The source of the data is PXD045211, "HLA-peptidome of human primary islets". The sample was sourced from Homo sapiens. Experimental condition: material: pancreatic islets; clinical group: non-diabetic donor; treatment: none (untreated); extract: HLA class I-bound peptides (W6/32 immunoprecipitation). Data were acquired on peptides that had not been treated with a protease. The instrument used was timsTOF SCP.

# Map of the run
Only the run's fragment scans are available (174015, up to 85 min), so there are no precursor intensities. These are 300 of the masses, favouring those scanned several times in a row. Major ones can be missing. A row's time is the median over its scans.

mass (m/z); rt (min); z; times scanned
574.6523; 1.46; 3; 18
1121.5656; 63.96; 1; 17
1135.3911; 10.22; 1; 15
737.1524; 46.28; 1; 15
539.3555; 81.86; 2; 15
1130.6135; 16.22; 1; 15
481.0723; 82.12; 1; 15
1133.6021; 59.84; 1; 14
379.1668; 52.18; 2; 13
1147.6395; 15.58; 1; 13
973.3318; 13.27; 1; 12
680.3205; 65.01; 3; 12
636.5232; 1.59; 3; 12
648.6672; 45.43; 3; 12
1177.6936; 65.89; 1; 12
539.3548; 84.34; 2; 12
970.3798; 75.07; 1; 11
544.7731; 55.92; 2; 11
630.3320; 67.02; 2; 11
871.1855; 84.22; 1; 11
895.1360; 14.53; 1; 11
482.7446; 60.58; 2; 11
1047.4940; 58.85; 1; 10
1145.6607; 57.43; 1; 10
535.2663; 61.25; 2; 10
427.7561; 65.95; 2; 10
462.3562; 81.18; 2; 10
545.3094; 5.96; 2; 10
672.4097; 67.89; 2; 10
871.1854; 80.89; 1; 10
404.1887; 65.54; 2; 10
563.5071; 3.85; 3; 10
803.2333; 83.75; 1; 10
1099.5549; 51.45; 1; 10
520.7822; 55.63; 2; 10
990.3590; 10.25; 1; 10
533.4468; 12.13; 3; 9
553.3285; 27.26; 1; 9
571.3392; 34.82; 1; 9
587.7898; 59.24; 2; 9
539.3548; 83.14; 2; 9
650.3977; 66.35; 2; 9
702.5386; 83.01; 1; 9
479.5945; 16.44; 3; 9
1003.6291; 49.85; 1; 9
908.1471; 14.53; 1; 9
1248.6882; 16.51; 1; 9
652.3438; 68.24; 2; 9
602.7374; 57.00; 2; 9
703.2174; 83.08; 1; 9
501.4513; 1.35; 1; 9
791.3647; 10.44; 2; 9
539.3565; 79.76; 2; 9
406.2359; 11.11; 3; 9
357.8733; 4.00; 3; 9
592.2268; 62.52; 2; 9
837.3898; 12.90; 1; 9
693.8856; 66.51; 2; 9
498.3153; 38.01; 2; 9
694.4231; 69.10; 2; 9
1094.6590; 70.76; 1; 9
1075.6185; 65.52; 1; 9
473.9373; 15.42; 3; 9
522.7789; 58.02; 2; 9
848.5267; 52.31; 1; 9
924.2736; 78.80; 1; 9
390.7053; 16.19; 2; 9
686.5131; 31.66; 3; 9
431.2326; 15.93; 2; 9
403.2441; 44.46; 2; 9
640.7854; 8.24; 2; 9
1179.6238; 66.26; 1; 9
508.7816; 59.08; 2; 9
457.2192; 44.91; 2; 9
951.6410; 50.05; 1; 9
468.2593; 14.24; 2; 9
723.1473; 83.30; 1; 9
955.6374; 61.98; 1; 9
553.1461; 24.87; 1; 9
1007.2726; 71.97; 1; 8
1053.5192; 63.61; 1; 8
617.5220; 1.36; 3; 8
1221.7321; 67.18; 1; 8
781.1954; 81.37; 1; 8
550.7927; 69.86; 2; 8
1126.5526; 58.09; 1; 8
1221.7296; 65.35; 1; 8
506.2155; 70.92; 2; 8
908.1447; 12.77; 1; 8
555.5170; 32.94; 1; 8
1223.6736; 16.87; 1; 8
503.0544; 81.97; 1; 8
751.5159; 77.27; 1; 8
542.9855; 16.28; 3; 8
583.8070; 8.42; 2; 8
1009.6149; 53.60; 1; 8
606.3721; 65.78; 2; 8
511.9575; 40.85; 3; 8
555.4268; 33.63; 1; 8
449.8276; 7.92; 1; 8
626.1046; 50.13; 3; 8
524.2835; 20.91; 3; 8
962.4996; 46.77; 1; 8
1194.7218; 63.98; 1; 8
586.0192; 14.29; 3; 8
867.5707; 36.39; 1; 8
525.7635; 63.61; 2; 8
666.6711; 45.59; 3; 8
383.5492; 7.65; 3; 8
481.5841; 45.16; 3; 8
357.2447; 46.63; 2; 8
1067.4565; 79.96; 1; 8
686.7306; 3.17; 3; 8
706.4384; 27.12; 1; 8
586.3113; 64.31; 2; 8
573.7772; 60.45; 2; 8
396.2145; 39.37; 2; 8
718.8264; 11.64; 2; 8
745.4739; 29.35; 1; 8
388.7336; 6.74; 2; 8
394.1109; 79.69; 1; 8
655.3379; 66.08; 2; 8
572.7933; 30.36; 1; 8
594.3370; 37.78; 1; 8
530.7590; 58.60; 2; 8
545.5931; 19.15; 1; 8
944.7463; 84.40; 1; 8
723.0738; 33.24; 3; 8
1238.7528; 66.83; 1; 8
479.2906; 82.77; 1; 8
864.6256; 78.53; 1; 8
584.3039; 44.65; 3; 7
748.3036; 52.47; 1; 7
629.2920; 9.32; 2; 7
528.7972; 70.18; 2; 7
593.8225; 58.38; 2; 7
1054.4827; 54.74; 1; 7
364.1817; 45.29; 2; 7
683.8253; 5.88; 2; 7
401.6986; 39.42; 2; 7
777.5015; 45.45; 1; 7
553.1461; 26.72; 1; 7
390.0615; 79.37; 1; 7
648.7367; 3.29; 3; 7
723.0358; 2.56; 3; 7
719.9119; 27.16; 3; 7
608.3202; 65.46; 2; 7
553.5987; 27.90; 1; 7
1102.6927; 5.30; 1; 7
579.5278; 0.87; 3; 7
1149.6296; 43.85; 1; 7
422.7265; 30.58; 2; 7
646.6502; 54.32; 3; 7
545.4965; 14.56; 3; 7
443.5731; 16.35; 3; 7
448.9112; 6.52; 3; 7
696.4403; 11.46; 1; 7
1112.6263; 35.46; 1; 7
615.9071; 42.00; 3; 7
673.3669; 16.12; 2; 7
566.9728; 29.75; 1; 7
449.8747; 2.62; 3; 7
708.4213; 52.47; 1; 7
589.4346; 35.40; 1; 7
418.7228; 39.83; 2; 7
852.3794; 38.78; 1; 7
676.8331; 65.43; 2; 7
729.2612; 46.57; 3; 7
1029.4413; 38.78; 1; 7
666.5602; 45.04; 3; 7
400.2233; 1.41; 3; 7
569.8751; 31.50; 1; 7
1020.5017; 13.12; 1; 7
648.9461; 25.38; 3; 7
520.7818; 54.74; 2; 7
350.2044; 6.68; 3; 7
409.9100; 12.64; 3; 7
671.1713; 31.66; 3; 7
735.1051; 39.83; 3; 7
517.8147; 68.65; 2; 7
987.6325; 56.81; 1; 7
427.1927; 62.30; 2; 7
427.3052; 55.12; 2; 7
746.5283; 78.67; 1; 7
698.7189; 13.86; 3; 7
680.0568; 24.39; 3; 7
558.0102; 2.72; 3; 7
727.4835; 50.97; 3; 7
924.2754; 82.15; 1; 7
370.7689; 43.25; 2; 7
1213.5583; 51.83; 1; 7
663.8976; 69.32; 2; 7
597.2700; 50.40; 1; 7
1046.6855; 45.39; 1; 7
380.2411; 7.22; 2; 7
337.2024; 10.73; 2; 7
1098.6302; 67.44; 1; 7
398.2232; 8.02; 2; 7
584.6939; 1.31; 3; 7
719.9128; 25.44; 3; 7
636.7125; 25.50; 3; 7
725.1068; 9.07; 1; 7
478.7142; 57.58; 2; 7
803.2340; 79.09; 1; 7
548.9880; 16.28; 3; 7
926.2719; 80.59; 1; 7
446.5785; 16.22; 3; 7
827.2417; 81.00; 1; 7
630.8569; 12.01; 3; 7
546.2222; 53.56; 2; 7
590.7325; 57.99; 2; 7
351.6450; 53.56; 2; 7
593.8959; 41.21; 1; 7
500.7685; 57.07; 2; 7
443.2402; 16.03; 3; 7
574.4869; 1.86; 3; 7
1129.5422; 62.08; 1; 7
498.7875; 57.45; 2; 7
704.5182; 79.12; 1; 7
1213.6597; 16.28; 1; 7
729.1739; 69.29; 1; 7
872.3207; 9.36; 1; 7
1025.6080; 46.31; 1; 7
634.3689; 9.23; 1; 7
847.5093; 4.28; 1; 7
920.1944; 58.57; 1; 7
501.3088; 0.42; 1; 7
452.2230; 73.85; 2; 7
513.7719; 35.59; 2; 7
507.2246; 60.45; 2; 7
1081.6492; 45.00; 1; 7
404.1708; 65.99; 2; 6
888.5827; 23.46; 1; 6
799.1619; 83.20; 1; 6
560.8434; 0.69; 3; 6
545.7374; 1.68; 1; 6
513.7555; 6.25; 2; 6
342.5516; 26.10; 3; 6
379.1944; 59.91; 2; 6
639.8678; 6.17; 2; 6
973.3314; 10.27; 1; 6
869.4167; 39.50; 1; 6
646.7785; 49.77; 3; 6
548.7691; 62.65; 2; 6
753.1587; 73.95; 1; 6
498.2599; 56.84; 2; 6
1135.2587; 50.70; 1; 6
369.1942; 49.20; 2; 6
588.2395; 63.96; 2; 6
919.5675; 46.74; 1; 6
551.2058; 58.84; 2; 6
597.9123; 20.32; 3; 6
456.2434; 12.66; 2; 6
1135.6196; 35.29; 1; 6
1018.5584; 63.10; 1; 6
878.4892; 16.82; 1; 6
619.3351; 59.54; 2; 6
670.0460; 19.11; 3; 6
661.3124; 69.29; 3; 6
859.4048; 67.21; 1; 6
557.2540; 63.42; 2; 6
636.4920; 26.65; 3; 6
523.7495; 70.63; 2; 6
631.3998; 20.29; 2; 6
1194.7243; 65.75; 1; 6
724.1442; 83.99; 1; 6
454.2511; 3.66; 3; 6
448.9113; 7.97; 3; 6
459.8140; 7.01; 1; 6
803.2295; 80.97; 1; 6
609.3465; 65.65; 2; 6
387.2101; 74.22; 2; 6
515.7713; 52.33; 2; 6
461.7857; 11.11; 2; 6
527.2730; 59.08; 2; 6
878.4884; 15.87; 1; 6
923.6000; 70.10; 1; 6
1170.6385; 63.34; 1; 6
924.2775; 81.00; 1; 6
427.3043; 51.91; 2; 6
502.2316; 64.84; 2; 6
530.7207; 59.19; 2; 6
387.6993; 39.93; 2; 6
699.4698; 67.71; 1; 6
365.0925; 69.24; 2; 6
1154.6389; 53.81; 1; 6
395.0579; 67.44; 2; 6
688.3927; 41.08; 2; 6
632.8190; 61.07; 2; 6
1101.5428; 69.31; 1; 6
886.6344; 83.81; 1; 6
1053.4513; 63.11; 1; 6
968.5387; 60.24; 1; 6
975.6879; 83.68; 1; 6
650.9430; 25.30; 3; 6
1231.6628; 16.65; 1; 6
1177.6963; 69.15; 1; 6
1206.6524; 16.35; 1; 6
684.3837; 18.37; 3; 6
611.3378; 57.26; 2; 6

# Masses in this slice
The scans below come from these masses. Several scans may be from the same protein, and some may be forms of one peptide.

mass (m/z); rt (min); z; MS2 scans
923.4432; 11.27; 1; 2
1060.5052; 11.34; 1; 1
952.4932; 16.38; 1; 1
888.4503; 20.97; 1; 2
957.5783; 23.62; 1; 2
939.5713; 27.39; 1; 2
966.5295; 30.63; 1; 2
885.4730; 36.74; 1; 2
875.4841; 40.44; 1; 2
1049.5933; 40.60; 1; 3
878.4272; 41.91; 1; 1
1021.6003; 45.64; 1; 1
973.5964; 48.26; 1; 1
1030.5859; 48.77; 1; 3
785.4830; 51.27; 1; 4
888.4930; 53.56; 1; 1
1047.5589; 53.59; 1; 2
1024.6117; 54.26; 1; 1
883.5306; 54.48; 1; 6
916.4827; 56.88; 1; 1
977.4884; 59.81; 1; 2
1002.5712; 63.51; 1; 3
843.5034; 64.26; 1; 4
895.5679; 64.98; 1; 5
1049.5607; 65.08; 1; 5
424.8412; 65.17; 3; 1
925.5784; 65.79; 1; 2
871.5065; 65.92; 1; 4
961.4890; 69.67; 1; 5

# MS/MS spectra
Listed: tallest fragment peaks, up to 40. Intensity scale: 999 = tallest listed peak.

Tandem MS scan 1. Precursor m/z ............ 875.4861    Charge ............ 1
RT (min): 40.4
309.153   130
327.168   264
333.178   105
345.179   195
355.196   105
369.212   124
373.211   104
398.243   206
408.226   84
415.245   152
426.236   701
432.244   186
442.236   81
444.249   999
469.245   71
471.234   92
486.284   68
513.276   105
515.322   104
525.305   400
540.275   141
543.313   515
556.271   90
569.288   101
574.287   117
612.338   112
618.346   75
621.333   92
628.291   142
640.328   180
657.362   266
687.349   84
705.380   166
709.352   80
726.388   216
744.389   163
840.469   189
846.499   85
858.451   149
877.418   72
Interpreted peaks: 327.168 -> b4-H2O; 333.178 -> y3; 345.179 -> b4; 373.211 -> VSSV internal; 426.236 -> b5-H2O; 432.244 -> y4; 444.249 -> b5; 515.322 -> a6; 525.305 -> b6-H2O; 543.313 -> b6; 618.346 -> y6; 640.328 -> b7-NH3; 657.362 -> b7; 705.380 -> y7; 726.388 -> b8-H2O; 744.389 -> b8; 858.451 -> precursor-NH3
Match: AVSSVVNSI
Match confidence: 90%
Close rivals: SLGSVVNSL (confidence 10%)
More than one peptide fits the precursor and some of the fragments.

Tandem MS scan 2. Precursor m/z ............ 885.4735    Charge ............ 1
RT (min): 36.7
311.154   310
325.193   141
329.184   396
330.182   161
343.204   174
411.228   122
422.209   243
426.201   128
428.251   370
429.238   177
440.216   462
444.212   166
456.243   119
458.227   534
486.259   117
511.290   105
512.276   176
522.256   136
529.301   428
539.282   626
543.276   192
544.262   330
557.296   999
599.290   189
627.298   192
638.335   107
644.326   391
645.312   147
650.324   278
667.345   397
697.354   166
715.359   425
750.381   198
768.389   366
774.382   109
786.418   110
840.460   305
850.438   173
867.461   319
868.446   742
Interpreted peaks: 325.193 -> y4-H2O; 329.184 -> b4; 330.182 -> b4 isotope; 343.204 -> y4; 428.251 -> b5; 440.216 -> y5-H2O; 458.227 -> y5; 539.282 -> y6-H2O; 543.276 -> b6; 557.296 -> y6; 644.326 -> y7; 697.354 -> y8-H2O; 715.359 -> y8; 750.381 -> b9-H2O; 768.389 -> b9; 867.461 -> precursor-H2O; 868.446 -> precursor-NH3
Match: IGASVDPAGV
Match confidence: 99%

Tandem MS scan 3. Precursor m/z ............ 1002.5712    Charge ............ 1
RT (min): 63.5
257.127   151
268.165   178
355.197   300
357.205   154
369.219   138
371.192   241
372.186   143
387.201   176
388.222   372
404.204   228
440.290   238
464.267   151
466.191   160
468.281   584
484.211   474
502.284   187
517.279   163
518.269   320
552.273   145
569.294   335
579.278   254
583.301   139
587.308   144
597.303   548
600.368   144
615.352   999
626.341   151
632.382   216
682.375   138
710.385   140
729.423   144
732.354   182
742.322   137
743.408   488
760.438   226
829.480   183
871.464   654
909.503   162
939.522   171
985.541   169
Interpreted peaks: 268.165 -> PVA internal; 355.197 -> b4; 388.222 -> y3; 440.290 -> a5; 468.281 -> b5; 517.279 -> y4-H2O; 615.352 -> b6; 743.408 -> b7; 871.464 -> b8; 985.541 -> precursor-NH3
Match: SPVALFQQL
Match confidence: 99%

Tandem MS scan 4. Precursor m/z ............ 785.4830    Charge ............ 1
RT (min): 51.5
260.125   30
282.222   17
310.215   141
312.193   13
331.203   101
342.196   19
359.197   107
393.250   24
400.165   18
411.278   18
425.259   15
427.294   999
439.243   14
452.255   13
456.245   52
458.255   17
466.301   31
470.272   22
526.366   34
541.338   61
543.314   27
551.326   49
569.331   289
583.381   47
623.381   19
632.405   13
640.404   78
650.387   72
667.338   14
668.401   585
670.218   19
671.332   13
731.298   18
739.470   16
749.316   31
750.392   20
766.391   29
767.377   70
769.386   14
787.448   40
Interpreted peaks: 260.125 -> b3; 310.215 -> VPL internal; 331.203 -> a4; 359.197 -> b4; 427.294 -> y4; 456.245 -> b5; 526.366 -> y5; 541.338 -> a6; 551.326 -> b6-H2O; 569.331 -> b6; 583.381 -> y6; 640.404 -> a7; 650.387 -> b7-H2O; 668.401 -> b7
Match: TTGVPLVV
Match confidence: 99%

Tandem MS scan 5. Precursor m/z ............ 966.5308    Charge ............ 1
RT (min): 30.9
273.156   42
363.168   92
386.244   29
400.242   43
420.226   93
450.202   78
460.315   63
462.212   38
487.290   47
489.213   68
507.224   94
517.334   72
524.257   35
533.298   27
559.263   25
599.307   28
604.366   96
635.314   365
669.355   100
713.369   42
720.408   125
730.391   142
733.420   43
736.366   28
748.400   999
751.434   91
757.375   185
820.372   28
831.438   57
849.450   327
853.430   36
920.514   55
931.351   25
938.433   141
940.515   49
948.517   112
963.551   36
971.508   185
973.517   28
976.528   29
Interpreted peaks: 273.156 -> SGK internal; 363.168 -> b3; 386.244 -> SGKI internal; 420.226 -> FSGK internal; 450.202 -> b4; 460.315 -> y4; 489.213 -> b5-H2O; 507.224 -> b5; 517.334 -> y5; 604.366 -> y6; 635.314 -> b6; 720.408 -> a7; 730.391 -> b7-H2O; 733.420 -> y7-H2O; 748.400 -> b7; 751.434 -> y7; 831.438 -> b8-H2O; 849.450 -> b8; 948.517 -> precursor-H2O
Match: SQFSGKITV
Match confidence: 99%

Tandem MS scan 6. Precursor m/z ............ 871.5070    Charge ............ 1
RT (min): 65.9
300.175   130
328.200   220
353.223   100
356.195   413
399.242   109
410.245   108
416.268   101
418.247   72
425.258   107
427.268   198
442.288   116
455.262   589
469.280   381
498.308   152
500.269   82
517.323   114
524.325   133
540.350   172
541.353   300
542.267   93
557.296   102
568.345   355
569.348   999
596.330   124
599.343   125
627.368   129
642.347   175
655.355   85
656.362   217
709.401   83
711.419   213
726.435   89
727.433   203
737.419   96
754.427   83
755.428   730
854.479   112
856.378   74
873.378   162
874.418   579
Interpreted peaks: 328.200 -> a5; 356.195 -> b5; 399.242 -> y3-H2O; 427.268 -> a6; 455.262 -> b6; 498.308 -> y4-H2O; 540.350 -> a7; 568.345 -> b7; 726.435 -> a8; 754.427 -> b8; 854.479 -> precursor-NH3
Match: GAAGVVLWV
Match confidence: 60%
Close rivals: GNLAVLWV (confidence 40%)
More than one peptide fits the precursor and some of the fragments.

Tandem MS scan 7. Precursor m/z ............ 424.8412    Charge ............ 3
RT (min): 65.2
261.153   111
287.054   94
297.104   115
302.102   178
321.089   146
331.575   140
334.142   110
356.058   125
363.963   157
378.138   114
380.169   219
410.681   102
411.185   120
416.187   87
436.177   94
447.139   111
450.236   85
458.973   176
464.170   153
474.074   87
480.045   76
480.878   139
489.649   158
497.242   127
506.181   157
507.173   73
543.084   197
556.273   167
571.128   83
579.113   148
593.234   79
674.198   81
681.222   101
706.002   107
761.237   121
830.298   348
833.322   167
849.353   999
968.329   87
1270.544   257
Interpreted peaks: none made
Match: no confident match

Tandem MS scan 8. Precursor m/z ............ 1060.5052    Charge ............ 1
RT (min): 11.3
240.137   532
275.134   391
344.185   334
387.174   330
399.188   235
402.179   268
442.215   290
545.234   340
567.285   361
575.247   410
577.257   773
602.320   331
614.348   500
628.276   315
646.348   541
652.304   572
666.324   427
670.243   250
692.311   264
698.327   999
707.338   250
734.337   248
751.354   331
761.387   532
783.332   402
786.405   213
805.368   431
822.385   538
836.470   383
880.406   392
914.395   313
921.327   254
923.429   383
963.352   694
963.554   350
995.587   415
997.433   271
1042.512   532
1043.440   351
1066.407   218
Interpreted peaks: 387.174 -> PTGM internal; 567.285 -> y5; 577.257 -> b6-H2O; 652.304 -> b7; 734.337 -> y7-NH3; 751.354 -> y7; 783.332 -> b8; 805.368 -> y8-NH3; 822.385 -> y8; 914.395 -> b9; 923.429 -> y9; 1042.512 -> precursor-H2O; 1043.440 -> precursor-NH3
Match: HTASPTGMMK
Match confidence: 99%

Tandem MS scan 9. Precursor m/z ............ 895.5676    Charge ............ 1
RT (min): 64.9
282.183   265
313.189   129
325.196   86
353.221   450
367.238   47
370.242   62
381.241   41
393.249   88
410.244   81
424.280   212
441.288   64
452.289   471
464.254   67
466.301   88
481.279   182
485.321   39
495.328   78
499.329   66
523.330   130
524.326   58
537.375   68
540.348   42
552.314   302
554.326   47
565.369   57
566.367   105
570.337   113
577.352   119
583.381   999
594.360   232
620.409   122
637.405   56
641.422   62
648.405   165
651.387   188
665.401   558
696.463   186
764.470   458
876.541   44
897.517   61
Interpreted peaks: 282.183 -> PLA internal; 313.189 -> b3; 353.221 -> PLAA internal; 410.244 -> b4; 452.289 -> QIPL internal; 495.328 -> a5; 523.330 -> b5; 524.326 -> b5 isotope; 566.367 -> a6; 577.352 -> b6-NH3; 583.381 -> y6; 594.360 -> b6; 637.405 -> a7; 665.401 -> b7; 696.463 -> y7; 764.470 -> b8
Match: AQIPLAAVI
Match confidence: 99%

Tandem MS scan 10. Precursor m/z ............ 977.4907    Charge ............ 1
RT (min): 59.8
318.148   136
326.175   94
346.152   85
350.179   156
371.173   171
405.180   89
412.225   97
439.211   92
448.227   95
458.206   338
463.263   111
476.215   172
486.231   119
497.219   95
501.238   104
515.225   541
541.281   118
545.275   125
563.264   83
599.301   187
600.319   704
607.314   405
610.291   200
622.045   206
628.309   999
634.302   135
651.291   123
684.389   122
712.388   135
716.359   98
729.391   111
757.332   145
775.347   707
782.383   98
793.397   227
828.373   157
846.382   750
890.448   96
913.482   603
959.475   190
Interpreted peaks: 318.148 -> GLM(+15.99) internal; 350.179 -> y3; 371.173 -> b3; 405.180 -> SGLM(+15.99) internal; 458.206 -> b4; 463.263 -> y4; 497.219 -> b5-H2O; 515.225 -> b5; 541.281 -> PWSGL internal; 600.319 -> a6; 607.314 -> y6; 610.291 -> b6-H2O; 628.309 -> b6; 729.391 -> y7-CH4SO; 757.332 -> b7-H2O; 775.347 -> b7; 782.383 -> b8-CH4SO; 793.397 -> y7; 828.373 -> b8-H2O; 846.382 -> b8; 890.448 -> y8; 913.482 -> precursor-CH4SO; 959.475 -> precursor-H2O
Match: SPWSGLM(+15.99)AL
Match confidence: 99%

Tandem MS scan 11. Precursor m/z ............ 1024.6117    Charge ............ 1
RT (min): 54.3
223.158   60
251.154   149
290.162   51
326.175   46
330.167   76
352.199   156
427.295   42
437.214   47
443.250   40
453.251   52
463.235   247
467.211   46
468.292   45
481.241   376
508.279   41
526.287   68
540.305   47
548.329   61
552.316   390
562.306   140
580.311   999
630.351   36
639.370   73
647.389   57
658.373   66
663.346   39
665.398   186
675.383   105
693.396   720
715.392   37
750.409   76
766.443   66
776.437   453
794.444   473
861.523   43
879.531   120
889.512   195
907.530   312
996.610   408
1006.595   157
Interpreted peaks: 223.158 -> a2; 251.154 -> b2; 330.167 -> TEV internal; 352.199 -> b3; 427.295 -> y4-H2O; 443.250 -> LTEV internal; 453.251 -> a4; 463.235 -> b4-H2O; 481.241 -> b4; 552.316 -> a5; 562.306 -> b5-H2O; 580.311 -> b5; 665.398 -> a6; 675.383 -> b6-H2O; 693.396 -> b6; 766.443 -> a7; 776.437 -> b7-H2O; 794.444 -> b7; 879.531 -> a8; 889.512 -> b8-H2O; 907.530 -> b8; 1006.595 -> precursor-H2O
Match: HLTEVLTLV
Match confidence: 99%

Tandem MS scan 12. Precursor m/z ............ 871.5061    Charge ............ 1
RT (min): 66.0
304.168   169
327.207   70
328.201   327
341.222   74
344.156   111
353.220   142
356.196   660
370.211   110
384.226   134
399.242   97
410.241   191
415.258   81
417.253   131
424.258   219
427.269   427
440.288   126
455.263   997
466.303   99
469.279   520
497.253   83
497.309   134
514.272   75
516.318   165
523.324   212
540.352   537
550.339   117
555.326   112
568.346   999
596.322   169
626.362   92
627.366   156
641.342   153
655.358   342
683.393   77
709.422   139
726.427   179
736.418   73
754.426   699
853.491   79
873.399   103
Interpreted peaks: 304.168 -> y2; 327.207 -> AGVV internal; 328.201 -> a5; 356.196 -> b5; 399.242 -> y3-H2O; 417.253 -> y3; 427.269 -> a6; 455.263 -> b6; 516.318 -> y4; 540.352 -> a7; 550.339 -> b7-H2O; 568.346 -> b7; 726.427 -> a8; 736.418 -> b8-H2O; 754.426 -> b8; 853.491 -> precursor-H2O
Match: GAAGVVLWV
Match confidence: 65%
Close rivals: GNLAVLWV (confidence 35%)
More than one peptide fits the precursor and some of the fragments.

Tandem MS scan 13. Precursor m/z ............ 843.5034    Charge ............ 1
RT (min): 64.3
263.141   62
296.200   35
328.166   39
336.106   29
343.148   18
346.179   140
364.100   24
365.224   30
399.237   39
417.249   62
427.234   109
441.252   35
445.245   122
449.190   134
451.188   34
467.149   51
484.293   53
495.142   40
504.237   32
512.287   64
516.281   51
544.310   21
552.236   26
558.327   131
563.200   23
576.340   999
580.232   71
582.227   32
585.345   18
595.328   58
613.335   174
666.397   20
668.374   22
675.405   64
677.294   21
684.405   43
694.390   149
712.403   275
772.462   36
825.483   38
Interpreted peaks: 328.166 -> PFT-H2O internal; 346.179 -> PFT internal; 441.252 -> PVPF internal; 445.245 -> VPFT internal; 484.293 -> a5; 512.287 -> b5; 558.327 -> y5-H2O; 576.340 -> y5; 585.345 -> a6; 595.328 -> b6-H2O; 613.335 -> b6; 675.405 -> y6; 684.405 -> a7; 694.390 -> b7-H2O; 712.403 -> b7; 772.462 -> y7; 825.483 -> precursor-H2O
Match: APVPFTVL
Match confidence: 99%

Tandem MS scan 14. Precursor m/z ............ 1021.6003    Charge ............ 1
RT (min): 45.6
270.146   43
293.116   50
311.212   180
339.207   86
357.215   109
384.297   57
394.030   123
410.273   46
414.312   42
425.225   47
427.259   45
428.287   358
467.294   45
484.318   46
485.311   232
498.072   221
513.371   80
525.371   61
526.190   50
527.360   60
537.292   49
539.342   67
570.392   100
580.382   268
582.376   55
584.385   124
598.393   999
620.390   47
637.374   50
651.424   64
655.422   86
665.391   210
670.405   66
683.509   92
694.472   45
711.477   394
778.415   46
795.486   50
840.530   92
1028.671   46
Interpreted peaks: 293.116 -> y2-H2O; 339.207 -> b4-H2O; 357.215 -> b4; 428.287 -> SVKL internal; 467.294 -> b5-H2O; 484.318 -> KLLE internal; 485.311 -> b5; 537.292 -> y4; 570.392 -> a6; 580.382 -> b6-H2O; 598.393 -> b6; 665.391 -> y5; 711.477 -> b7; 840.530 -> b8
Match: AVSVKLLEY
Match confidence: 99%

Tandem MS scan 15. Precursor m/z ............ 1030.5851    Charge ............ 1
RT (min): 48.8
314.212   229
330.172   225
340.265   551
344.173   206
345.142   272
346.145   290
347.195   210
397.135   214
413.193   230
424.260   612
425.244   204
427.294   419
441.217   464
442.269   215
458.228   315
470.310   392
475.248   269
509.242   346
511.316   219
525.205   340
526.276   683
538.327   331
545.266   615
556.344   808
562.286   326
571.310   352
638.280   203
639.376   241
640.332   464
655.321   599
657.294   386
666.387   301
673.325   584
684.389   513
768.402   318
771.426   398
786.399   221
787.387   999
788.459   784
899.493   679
Interpreted peaks: 330.172 -> LES internal; 340.265 -> b3; 345.142 -> ESQ internal; 347.195 -> y3; 458.228 -> y4-NH3; 475.248 -> y4; 538.327 -> b5-H2O; 545.266 -> y5-NH3; 556.344 -> b5; 562.286 -> y5; 666.387 -> b6-H2O; 673.325 -> y6-H2O; 684.389 -> b6; 771.426 -> b7; 786.399 -> y7-H2O; 787.387 -> y7-NH3; 899.493 -> b8
Match: LLLESQSQL
Match confidence: 99%

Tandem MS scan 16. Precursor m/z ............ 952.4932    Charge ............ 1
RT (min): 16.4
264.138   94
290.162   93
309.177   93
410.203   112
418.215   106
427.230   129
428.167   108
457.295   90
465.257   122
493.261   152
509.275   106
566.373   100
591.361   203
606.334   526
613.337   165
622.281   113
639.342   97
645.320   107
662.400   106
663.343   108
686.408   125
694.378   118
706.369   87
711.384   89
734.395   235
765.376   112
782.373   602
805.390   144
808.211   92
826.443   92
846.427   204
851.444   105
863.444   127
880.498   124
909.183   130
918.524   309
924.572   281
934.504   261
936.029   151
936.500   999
Interpreted peaks: 427.230 -> GQLQ internal; 465.257 -> a5; 493.261 -> b5; 606.334 -> b6; 645.320 -> y6; 734.395 -> b7; 765.376 -> y7-NH3; 782.373 -> y7; 846.427 -> b8-NH3; 863.444 -> b8; 934.504 -> precursor-H2O
Match: GLHGQLQEA
Match confidence: 99%

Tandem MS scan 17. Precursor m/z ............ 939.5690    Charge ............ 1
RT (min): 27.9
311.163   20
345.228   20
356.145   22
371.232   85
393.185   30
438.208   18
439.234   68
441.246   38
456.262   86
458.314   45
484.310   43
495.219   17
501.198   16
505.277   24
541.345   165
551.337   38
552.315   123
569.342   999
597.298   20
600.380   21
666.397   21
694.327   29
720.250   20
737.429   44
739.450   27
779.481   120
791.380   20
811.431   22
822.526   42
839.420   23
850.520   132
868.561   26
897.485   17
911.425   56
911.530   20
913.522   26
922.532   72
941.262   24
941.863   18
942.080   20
Interpreted peaks: 371.232 -> y4; 439.234 -> b4-NH3; 441.246 -> QAQI internal; 456.262 -> b4; 484.310 -> y5; 541.345 -> a5; 551.337 -> b5-H2O; 552.315 -> b5-NH3; 569.342 -> b5; 666.397 -> b6; 779.481 -> b7; 822.526 -> a8; 850.520 -> b8; 922.532 -> precursor-NH3
Match: KQAQIPLAA
Match confidence: 99%

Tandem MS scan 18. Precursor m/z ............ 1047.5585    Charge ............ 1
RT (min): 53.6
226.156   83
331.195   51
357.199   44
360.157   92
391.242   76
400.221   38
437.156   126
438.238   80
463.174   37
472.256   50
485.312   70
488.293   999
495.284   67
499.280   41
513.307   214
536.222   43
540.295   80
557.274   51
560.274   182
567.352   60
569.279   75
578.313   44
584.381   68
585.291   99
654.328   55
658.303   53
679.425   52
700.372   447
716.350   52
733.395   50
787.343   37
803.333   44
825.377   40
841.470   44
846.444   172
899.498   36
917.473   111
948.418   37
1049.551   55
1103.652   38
Interpreted peaks: 226.156 -> PK internal; 357.199 -> PKM internal; 360.157 -> FPD internal; 391.242 -> y3; 438.238 -> PDPK internal; 488.293 -> y4; 560.274 -> b5; 569.279 -> PDPKM internal; 585.291 -> y5-H2O; 700.372 -> y6; 917.473 -> y8-NH3
Match: ISFPDPKML
Match confidence: 90%

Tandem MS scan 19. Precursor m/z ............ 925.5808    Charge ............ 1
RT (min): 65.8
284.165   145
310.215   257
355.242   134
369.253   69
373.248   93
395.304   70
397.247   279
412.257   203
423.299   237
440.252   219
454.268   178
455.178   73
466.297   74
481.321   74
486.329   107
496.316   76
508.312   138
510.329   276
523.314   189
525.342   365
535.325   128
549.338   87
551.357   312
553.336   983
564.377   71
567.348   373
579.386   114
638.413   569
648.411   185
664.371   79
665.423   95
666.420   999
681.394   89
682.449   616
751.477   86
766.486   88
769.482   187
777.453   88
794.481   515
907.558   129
Interpreted peaks: 284.165 -> VSP internal; 310.215 -> PVL internal; 373.248 -> y3; 397.247 -> SPVL internal; 412.257 -> a5; 423.299 -> PVLL internal; 440.252 -> b5; 486.329 -> y4; 525.342 -> a6; 535.325 -> b6-H2O; 551.357 -> PVLLQ internal; 553.336 -> b6; 648.411 -> b7-H2O; 665.423 -> y6-NH3; 666.420 -> b7; 682.449 -> y6; 751.477 -> y7-H2O; 766.486 -> a8; 769.482 -> y7; 777.453 -> b8-NH3; 794.481 -> b8; 907.558 -> precursor-H2O
Match: GVSPVLLQL
Match confidence: 99%

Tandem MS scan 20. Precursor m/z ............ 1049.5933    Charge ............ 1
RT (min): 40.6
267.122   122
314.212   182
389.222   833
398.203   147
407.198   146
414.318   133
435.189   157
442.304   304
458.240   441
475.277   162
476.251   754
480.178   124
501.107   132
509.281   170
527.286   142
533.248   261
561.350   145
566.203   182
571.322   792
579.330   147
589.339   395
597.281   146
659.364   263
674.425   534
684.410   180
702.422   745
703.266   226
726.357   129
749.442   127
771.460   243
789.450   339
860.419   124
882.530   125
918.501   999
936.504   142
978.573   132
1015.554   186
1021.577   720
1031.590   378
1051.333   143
Interpreted peaks: 314.212 -> SIL internal; 389.222 -> b3; 442.304 -> KSIL internal; 458.240 -> b4-H2O; 476.251 -> b4; 561.350 -> a5; 571.322 -> b5-H2O; 589.339 -> b5; 674.425 -> a6; 684.410 -> b6-H2O; 702.422 -> b6; 789.450 -> b7; 918.501 -> b8; 1031.590 -> precursor-H2O
Match: PYKSILSEL
Match confidence: 75%
Close rivals: AGIFSLIDTL (confidence 20%)
More than one peptide fits the precursor and some of the fragments.

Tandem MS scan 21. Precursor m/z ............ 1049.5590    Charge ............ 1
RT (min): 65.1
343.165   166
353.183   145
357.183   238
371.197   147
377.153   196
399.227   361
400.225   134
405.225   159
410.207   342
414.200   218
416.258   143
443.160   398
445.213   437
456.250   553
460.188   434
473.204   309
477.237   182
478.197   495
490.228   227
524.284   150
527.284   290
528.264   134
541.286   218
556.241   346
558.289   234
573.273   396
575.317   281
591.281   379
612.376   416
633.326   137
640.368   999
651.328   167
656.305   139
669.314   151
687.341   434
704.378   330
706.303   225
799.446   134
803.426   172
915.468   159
Interpreted peaks: 353.183 -> EQL-H2O internal; 357.183 -> VEQ internal; 371.197 -> EQL internal; 399.227 -> b4; 400.225 -> b4 isotope; 410.207 -> y3; 527.284 -> b5; 612.376 -> a6; 633.326 -> y5-H2O; 640.368 -> b6; 651.328 -> y5; 803.426 -> b7
Match: GLVEQLYDL
Match confidence: 95%

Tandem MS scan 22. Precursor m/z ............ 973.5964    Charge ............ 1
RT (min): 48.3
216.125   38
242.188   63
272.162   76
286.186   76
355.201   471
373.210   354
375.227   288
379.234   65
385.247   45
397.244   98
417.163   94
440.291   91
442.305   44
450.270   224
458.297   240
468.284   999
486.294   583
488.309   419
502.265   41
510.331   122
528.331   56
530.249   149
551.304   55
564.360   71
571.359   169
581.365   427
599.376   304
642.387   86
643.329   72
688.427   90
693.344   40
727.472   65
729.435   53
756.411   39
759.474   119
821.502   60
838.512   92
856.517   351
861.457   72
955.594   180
Interpreted peaks: 242.188 -> IK internal; 272.162 -> LAS internal; 355.201 -> b4-H2O; 373.210 -> b4; 375.227 -> y3; 385.247 -> LASI internal; 442.305 -> SIIK internal; 458.297 -> a5; 468.284 -> b5-H2O; 486.294 -> b5; 488.309 -> y4; 581.365 -> b6-H2O; 599.376 -> b6; 688.427 -> y6; 727.472 -> b7; 759.474 -> y7; 838.512 -> b8-H2O; 856.517 -> b8; 955.594 -> precursor-H2O
Match: TLASIIKEV
Match confidence: 99%

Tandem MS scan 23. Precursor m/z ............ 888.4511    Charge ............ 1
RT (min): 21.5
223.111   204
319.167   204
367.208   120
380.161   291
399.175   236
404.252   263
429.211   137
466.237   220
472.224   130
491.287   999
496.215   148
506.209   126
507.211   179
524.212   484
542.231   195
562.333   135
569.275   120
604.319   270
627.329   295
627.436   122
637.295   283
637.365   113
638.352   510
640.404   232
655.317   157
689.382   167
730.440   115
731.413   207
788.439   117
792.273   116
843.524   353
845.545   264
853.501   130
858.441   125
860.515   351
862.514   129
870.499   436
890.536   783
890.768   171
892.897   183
Interpreted peaks: 223.111 -> a2; 404.252 -> y4; 491.287 -> y5; 524.212 -> b5-H2O; 542.231 -> b5; 627.329 -> a6; 637.295 -> b6-H2O; 638.352 -> y6; 655.317 -> b6
Match: SYFSGLSK
Match confidence: 99%

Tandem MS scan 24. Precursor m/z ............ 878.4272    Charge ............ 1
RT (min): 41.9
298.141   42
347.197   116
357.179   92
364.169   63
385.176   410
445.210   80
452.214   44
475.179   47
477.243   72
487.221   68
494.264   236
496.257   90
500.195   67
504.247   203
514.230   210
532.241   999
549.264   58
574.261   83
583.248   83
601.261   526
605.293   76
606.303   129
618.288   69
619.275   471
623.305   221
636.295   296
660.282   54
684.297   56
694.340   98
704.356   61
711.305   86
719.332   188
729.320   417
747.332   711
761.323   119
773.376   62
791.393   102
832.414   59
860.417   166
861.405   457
Interpreted peaks: 298.141 -> PAE internal; 347.197 -> y3; 357.179 -> a4; 385.176 -> b4; 445.210 -> PAEF internal; 477.243 -> y4-NH3; 494.264 -> y4; 504.247 -> a5; 514.230 -> b5-H2O; 532.241 -> b5; 601.261 -> b6-H2O; 605.293 -> y5-H2O; 619.275 -> b6; 623.305 -> y5; 694.340 -> y6; 719.332 -> a7; 729.320 -> b7-H2O; 747.332 -> b7; 773.376 -> y7-H2O; 791.393 -> y7; 860.417 -> precursor-H2O; 861.405 -> precursor-NH3
Match: SPAEFSQL
Match confidence: 99%

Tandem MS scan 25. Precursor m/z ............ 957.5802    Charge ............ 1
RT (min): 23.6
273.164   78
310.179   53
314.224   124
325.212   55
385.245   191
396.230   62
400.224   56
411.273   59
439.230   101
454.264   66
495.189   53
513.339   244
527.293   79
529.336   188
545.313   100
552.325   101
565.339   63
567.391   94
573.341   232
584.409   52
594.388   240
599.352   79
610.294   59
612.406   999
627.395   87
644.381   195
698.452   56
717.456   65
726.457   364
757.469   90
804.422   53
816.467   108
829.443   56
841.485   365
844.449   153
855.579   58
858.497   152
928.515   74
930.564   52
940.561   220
Interpreted peaks: 385.245 -> b4; 513.339 -> b5; 573.341 -> y5; 584.409 -> a6; 594.388 -> b6-H2O; 612.406 -> b6; 644.381 -> y6; 698.452 -> a7; 726.457 -> b7; 757.469 -> y7; 940.561 -> precursor-NH3
Match: TVIAKVNNV
Match confidence: 99%

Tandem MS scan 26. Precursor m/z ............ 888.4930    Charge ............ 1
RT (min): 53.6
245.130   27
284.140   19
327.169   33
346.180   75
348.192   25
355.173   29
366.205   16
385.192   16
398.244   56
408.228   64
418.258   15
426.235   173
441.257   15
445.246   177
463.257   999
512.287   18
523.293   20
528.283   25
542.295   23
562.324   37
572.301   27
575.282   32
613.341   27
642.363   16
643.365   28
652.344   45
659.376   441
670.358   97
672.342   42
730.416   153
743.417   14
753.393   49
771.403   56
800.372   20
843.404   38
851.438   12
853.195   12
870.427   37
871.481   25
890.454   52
Interpreted peaks: 245.130 -> PF internal; 327.169 -> b4; 346.180 -> PFT internal; 348.192 -> y3-H2O; 366.205 -> y3; 398.244 -> a5; 408.228 -> b5-H2O; 426.235 -> b5; 441.257 -> PVPF internal; 445.246 -> y4-H2O; 463.257 -> y4; 523.293 -> b6; 542.295 -> PVPFT internal; 562.324 -> y5; 642.363 -> a7; 652.344 -> b7-H2O; 659.376 -> y6; 670.358 -> b7; 730.416 -> y7; 743.417 -> a8; 753.393 -> b8-H2O; 771.403 -> b8
Match: ASAPVPFTV
Match confidence: 99%

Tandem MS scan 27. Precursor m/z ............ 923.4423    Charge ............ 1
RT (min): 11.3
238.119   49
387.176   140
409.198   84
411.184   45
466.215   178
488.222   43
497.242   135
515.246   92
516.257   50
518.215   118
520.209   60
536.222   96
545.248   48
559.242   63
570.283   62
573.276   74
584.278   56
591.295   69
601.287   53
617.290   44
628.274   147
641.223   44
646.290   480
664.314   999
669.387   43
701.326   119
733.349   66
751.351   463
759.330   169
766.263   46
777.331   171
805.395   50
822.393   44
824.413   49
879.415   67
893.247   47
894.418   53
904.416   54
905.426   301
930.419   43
Compared with scan 8, the neutral mass is about 137.06 Da lighter. Recurring here: scan 8's y7 and y8. Moved by the same mass: scan 8's b7 to 515.246 (b6 here), b9 to 777.331 (b8 here).
Interpreted peaks: 387.176 -> PTGM internal; 409.198 -> y3; 466.215 -> y4; 497.242 -> b6-H2O; 515.246 -> b6; 516.257 -> b6 isotope; 518.215 -> PTGMM internal; 628.274 -> b7-H2O; 646.290 -> b7; 664.314 -> y6; 733.349 -> y7-H2O; 751.351 -> y7; 759.330 -> b8-H2O; 777.331 -> b8; 822.393 -> y8; 905.426 -> precursor-H2O
Match: TASPTGMMK
Match confidence: 99%

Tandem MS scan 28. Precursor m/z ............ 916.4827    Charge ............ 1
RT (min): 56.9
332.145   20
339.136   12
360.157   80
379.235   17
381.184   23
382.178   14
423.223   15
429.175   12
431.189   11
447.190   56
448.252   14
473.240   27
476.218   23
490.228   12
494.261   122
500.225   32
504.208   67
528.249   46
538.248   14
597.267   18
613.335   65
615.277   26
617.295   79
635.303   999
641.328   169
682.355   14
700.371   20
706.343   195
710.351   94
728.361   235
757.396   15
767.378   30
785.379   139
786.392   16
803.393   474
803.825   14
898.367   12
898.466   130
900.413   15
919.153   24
Interpreted peaks: 360.157 -> PDF internal; 379.235 -> b4; 423.223 -> y4; 431.189 -> APDF internal; 447.190 -> PDFS internal; 494.261 -> b5; 504.208 -> PDFSG internal; 528.249 -> PAPDF internal; 538.248 -> y5; 613.335 -> a6; 615.277 -> PAPDFS internal; 617.295 -> y6-H2O; 635.303 -> y6; 641.328 -> b6; 700.371 -> a7; 706.343 -> y7; 710.351 -> b7-H2O; 728.361 -> b7; 757.396 -> a8; 767.378 -> b8-H2O; 785.379 -> b8; 786.392 -> b8 isotope; 803.393 -> y8; 898.466 -> precursor-H2O
Match: IPAPDFSGL
Match confidence: 99%

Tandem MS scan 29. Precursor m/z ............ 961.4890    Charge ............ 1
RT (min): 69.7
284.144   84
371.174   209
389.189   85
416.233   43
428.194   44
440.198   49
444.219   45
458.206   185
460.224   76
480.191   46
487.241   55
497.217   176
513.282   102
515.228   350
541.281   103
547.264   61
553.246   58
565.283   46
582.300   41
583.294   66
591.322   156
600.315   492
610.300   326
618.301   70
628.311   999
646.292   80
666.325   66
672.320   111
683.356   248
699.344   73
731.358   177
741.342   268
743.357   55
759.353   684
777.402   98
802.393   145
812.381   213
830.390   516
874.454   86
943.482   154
Against scan 10, this peptide measures about 16.00 Da lighter. Shared peaks include scan 10's b3, b4, b5 and b6. Shifted by that mass: scan 10's b7 to 759.353, b8 to 830.390, y6 to 591.322, y7 to 777.402, y8 to 874.454.
Interpreted peaks: 284.144 -> PW internal; 371.174 -> b3; 389.189 -> SGLM internal; 428.194 -> PWSG internal; 440.198 -> b4-H2O; 458.206 -> b4; 497.217 -> b5-H2O; 515.228 -> b5; 541.281 -> PWSGL internal; 591.322 -> y6; 600.315 -> a6; 610.300 -> b6-H2O; 628.311 -> b6; 672.320 -> PWSGLM internal; 731.358 -> a7; 741.342 -> b7-H2O; 759.353 -> b7; 777.402 -> y7; 802.393 -> a8; 812.381 -> b8-H2O; 830.390 -> b8; 874.454 -> y8; 943.482 -> precursor-H2O
Match: SPWSGLMAL
Match confidence: 99%

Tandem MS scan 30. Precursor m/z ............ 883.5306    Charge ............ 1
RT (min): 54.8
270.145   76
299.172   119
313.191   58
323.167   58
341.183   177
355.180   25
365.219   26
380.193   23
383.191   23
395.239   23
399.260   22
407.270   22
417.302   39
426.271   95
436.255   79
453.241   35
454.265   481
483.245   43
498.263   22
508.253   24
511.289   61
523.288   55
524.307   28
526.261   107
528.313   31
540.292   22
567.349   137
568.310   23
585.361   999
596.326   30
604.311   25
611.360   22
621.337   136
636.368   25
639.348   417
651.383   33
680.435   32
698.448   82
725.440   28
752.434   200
Interpreted peaks: 270.145 -> PAT internal; 299.172 -> b3; 341.183 -> PATA internal; 399.260 -> y4-H2O; 454.265 -> PATAL internal; 567.349 -> y6-H2O; 568.310 -> b6; 585.361 -> y6; 611.360 -> a7; 621.337 -> b7-H2O; 639.348 -> b7; 680.435 -> y7-H2O; 698.448 -> y7; 752.434 -> b8
Match: GQIPATALL
Match confidence: 90%

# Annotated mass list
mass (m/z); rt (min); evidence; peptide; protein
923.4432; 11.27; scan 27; TASPTGMMK; SEC24D
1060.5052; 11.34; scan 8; HTASPTGMMK; SEC24D
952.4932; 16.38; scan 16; GLHGQLQEA; RRBP1
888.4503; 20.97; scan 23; SYFSGLSK; ALAS1
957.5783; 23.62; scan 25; TVIAKVNNV; TARS1
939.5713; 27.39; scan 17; KQAQIPLAA; SEC24D
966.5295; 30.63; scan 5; SQFSGKITV; TMEM131
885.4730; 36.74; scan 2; IGASVDPAGV; UBR4
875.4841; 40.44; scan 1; AVSSVVNSI; RRBP1
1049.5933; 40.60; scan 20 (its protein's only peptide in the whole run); PYKSILSEL (uncertain); XPNPEP1, if the peptide is right (rests on one peptide)
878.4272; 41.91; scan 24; SPAEFSQL; LMO7
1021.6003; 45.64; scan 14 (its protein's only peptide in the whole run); AVSVKLLEY; BCL2L15 (rests on one peptide)
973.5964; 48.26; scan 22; TLASIIKEV; UBR4
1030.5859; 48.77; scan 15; LLLESQSQL; RRBP1
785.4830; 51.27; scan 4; TTGVPLVV; UBR4
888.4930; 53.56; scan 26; ASAPVPFTV; UBR4
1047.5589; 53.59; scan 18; ISFPDPKML; TARS1
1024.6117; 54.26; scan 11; HLTEVLTLV; H6PD
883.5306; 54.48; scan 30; GQIPATALL; U2AF2
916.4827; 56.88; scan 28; IPAPDFSGL; HYAL1
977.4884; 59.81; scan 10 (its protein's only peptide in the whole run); SPWSGLM(+15.99)AL; STT3B (rests on one peptide)
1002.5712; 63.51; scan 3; SPVALFQQL; H6PD
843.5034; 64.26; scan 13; APVPFTVL; UBR4
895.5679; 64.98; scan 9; AQIPLAAVI; SEC24D
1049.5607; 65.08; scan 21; GLVEQLYDL; NOC2L
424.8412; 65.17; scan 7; unlabelled; -
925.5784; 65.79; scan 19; GVSPVLLQL; UBR4
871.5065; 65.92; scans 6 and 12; GAAGVVLWV (uncertain); HYAL1, if the peptide is right
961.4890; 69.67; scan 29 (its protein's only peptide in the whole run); SPWSGLMAL; STT3B (rests on one peptide)

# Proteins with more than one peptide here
- Scans 1, 15 and 16: 3 peptides of Ribosome-binding protein 1 (RRBP1, Q9P2E9). These scans cover residues 152-160, 938-946 and 1229-1237 of its 1410 residues.
- Scans 2, 4, 13, 19, 22 and 26: 6 peptides of E3 ubiquitin-protein ligase UBR4 (UBR4, Q5T4S7). These scans cover residues 685-693, 1946-1955, 2183-2190, 2405-2414 and 3314-3322 of its 5183 residues.
- Scans 3 and 11: 2 peptides of GDH/6PGL endoplasmic bifunctional protein (H6PD, O95479). These scans cover residues 267-275 and 594-602 of its 791 residues.
- Scans 8, 9, 17 and 27: 4 peptides of Protein transport protein Sec24D (SEC24D, O94855). These scans cover residues 34-43 and 327-337 of its 1032 residues.
- Scans 18 and 25: 2 peptides of Threonine--tRNA ligase 1, cytoplasmic (TARS1, P26639). These scans cover residues 117-125 and 300-308 of its 723 residues.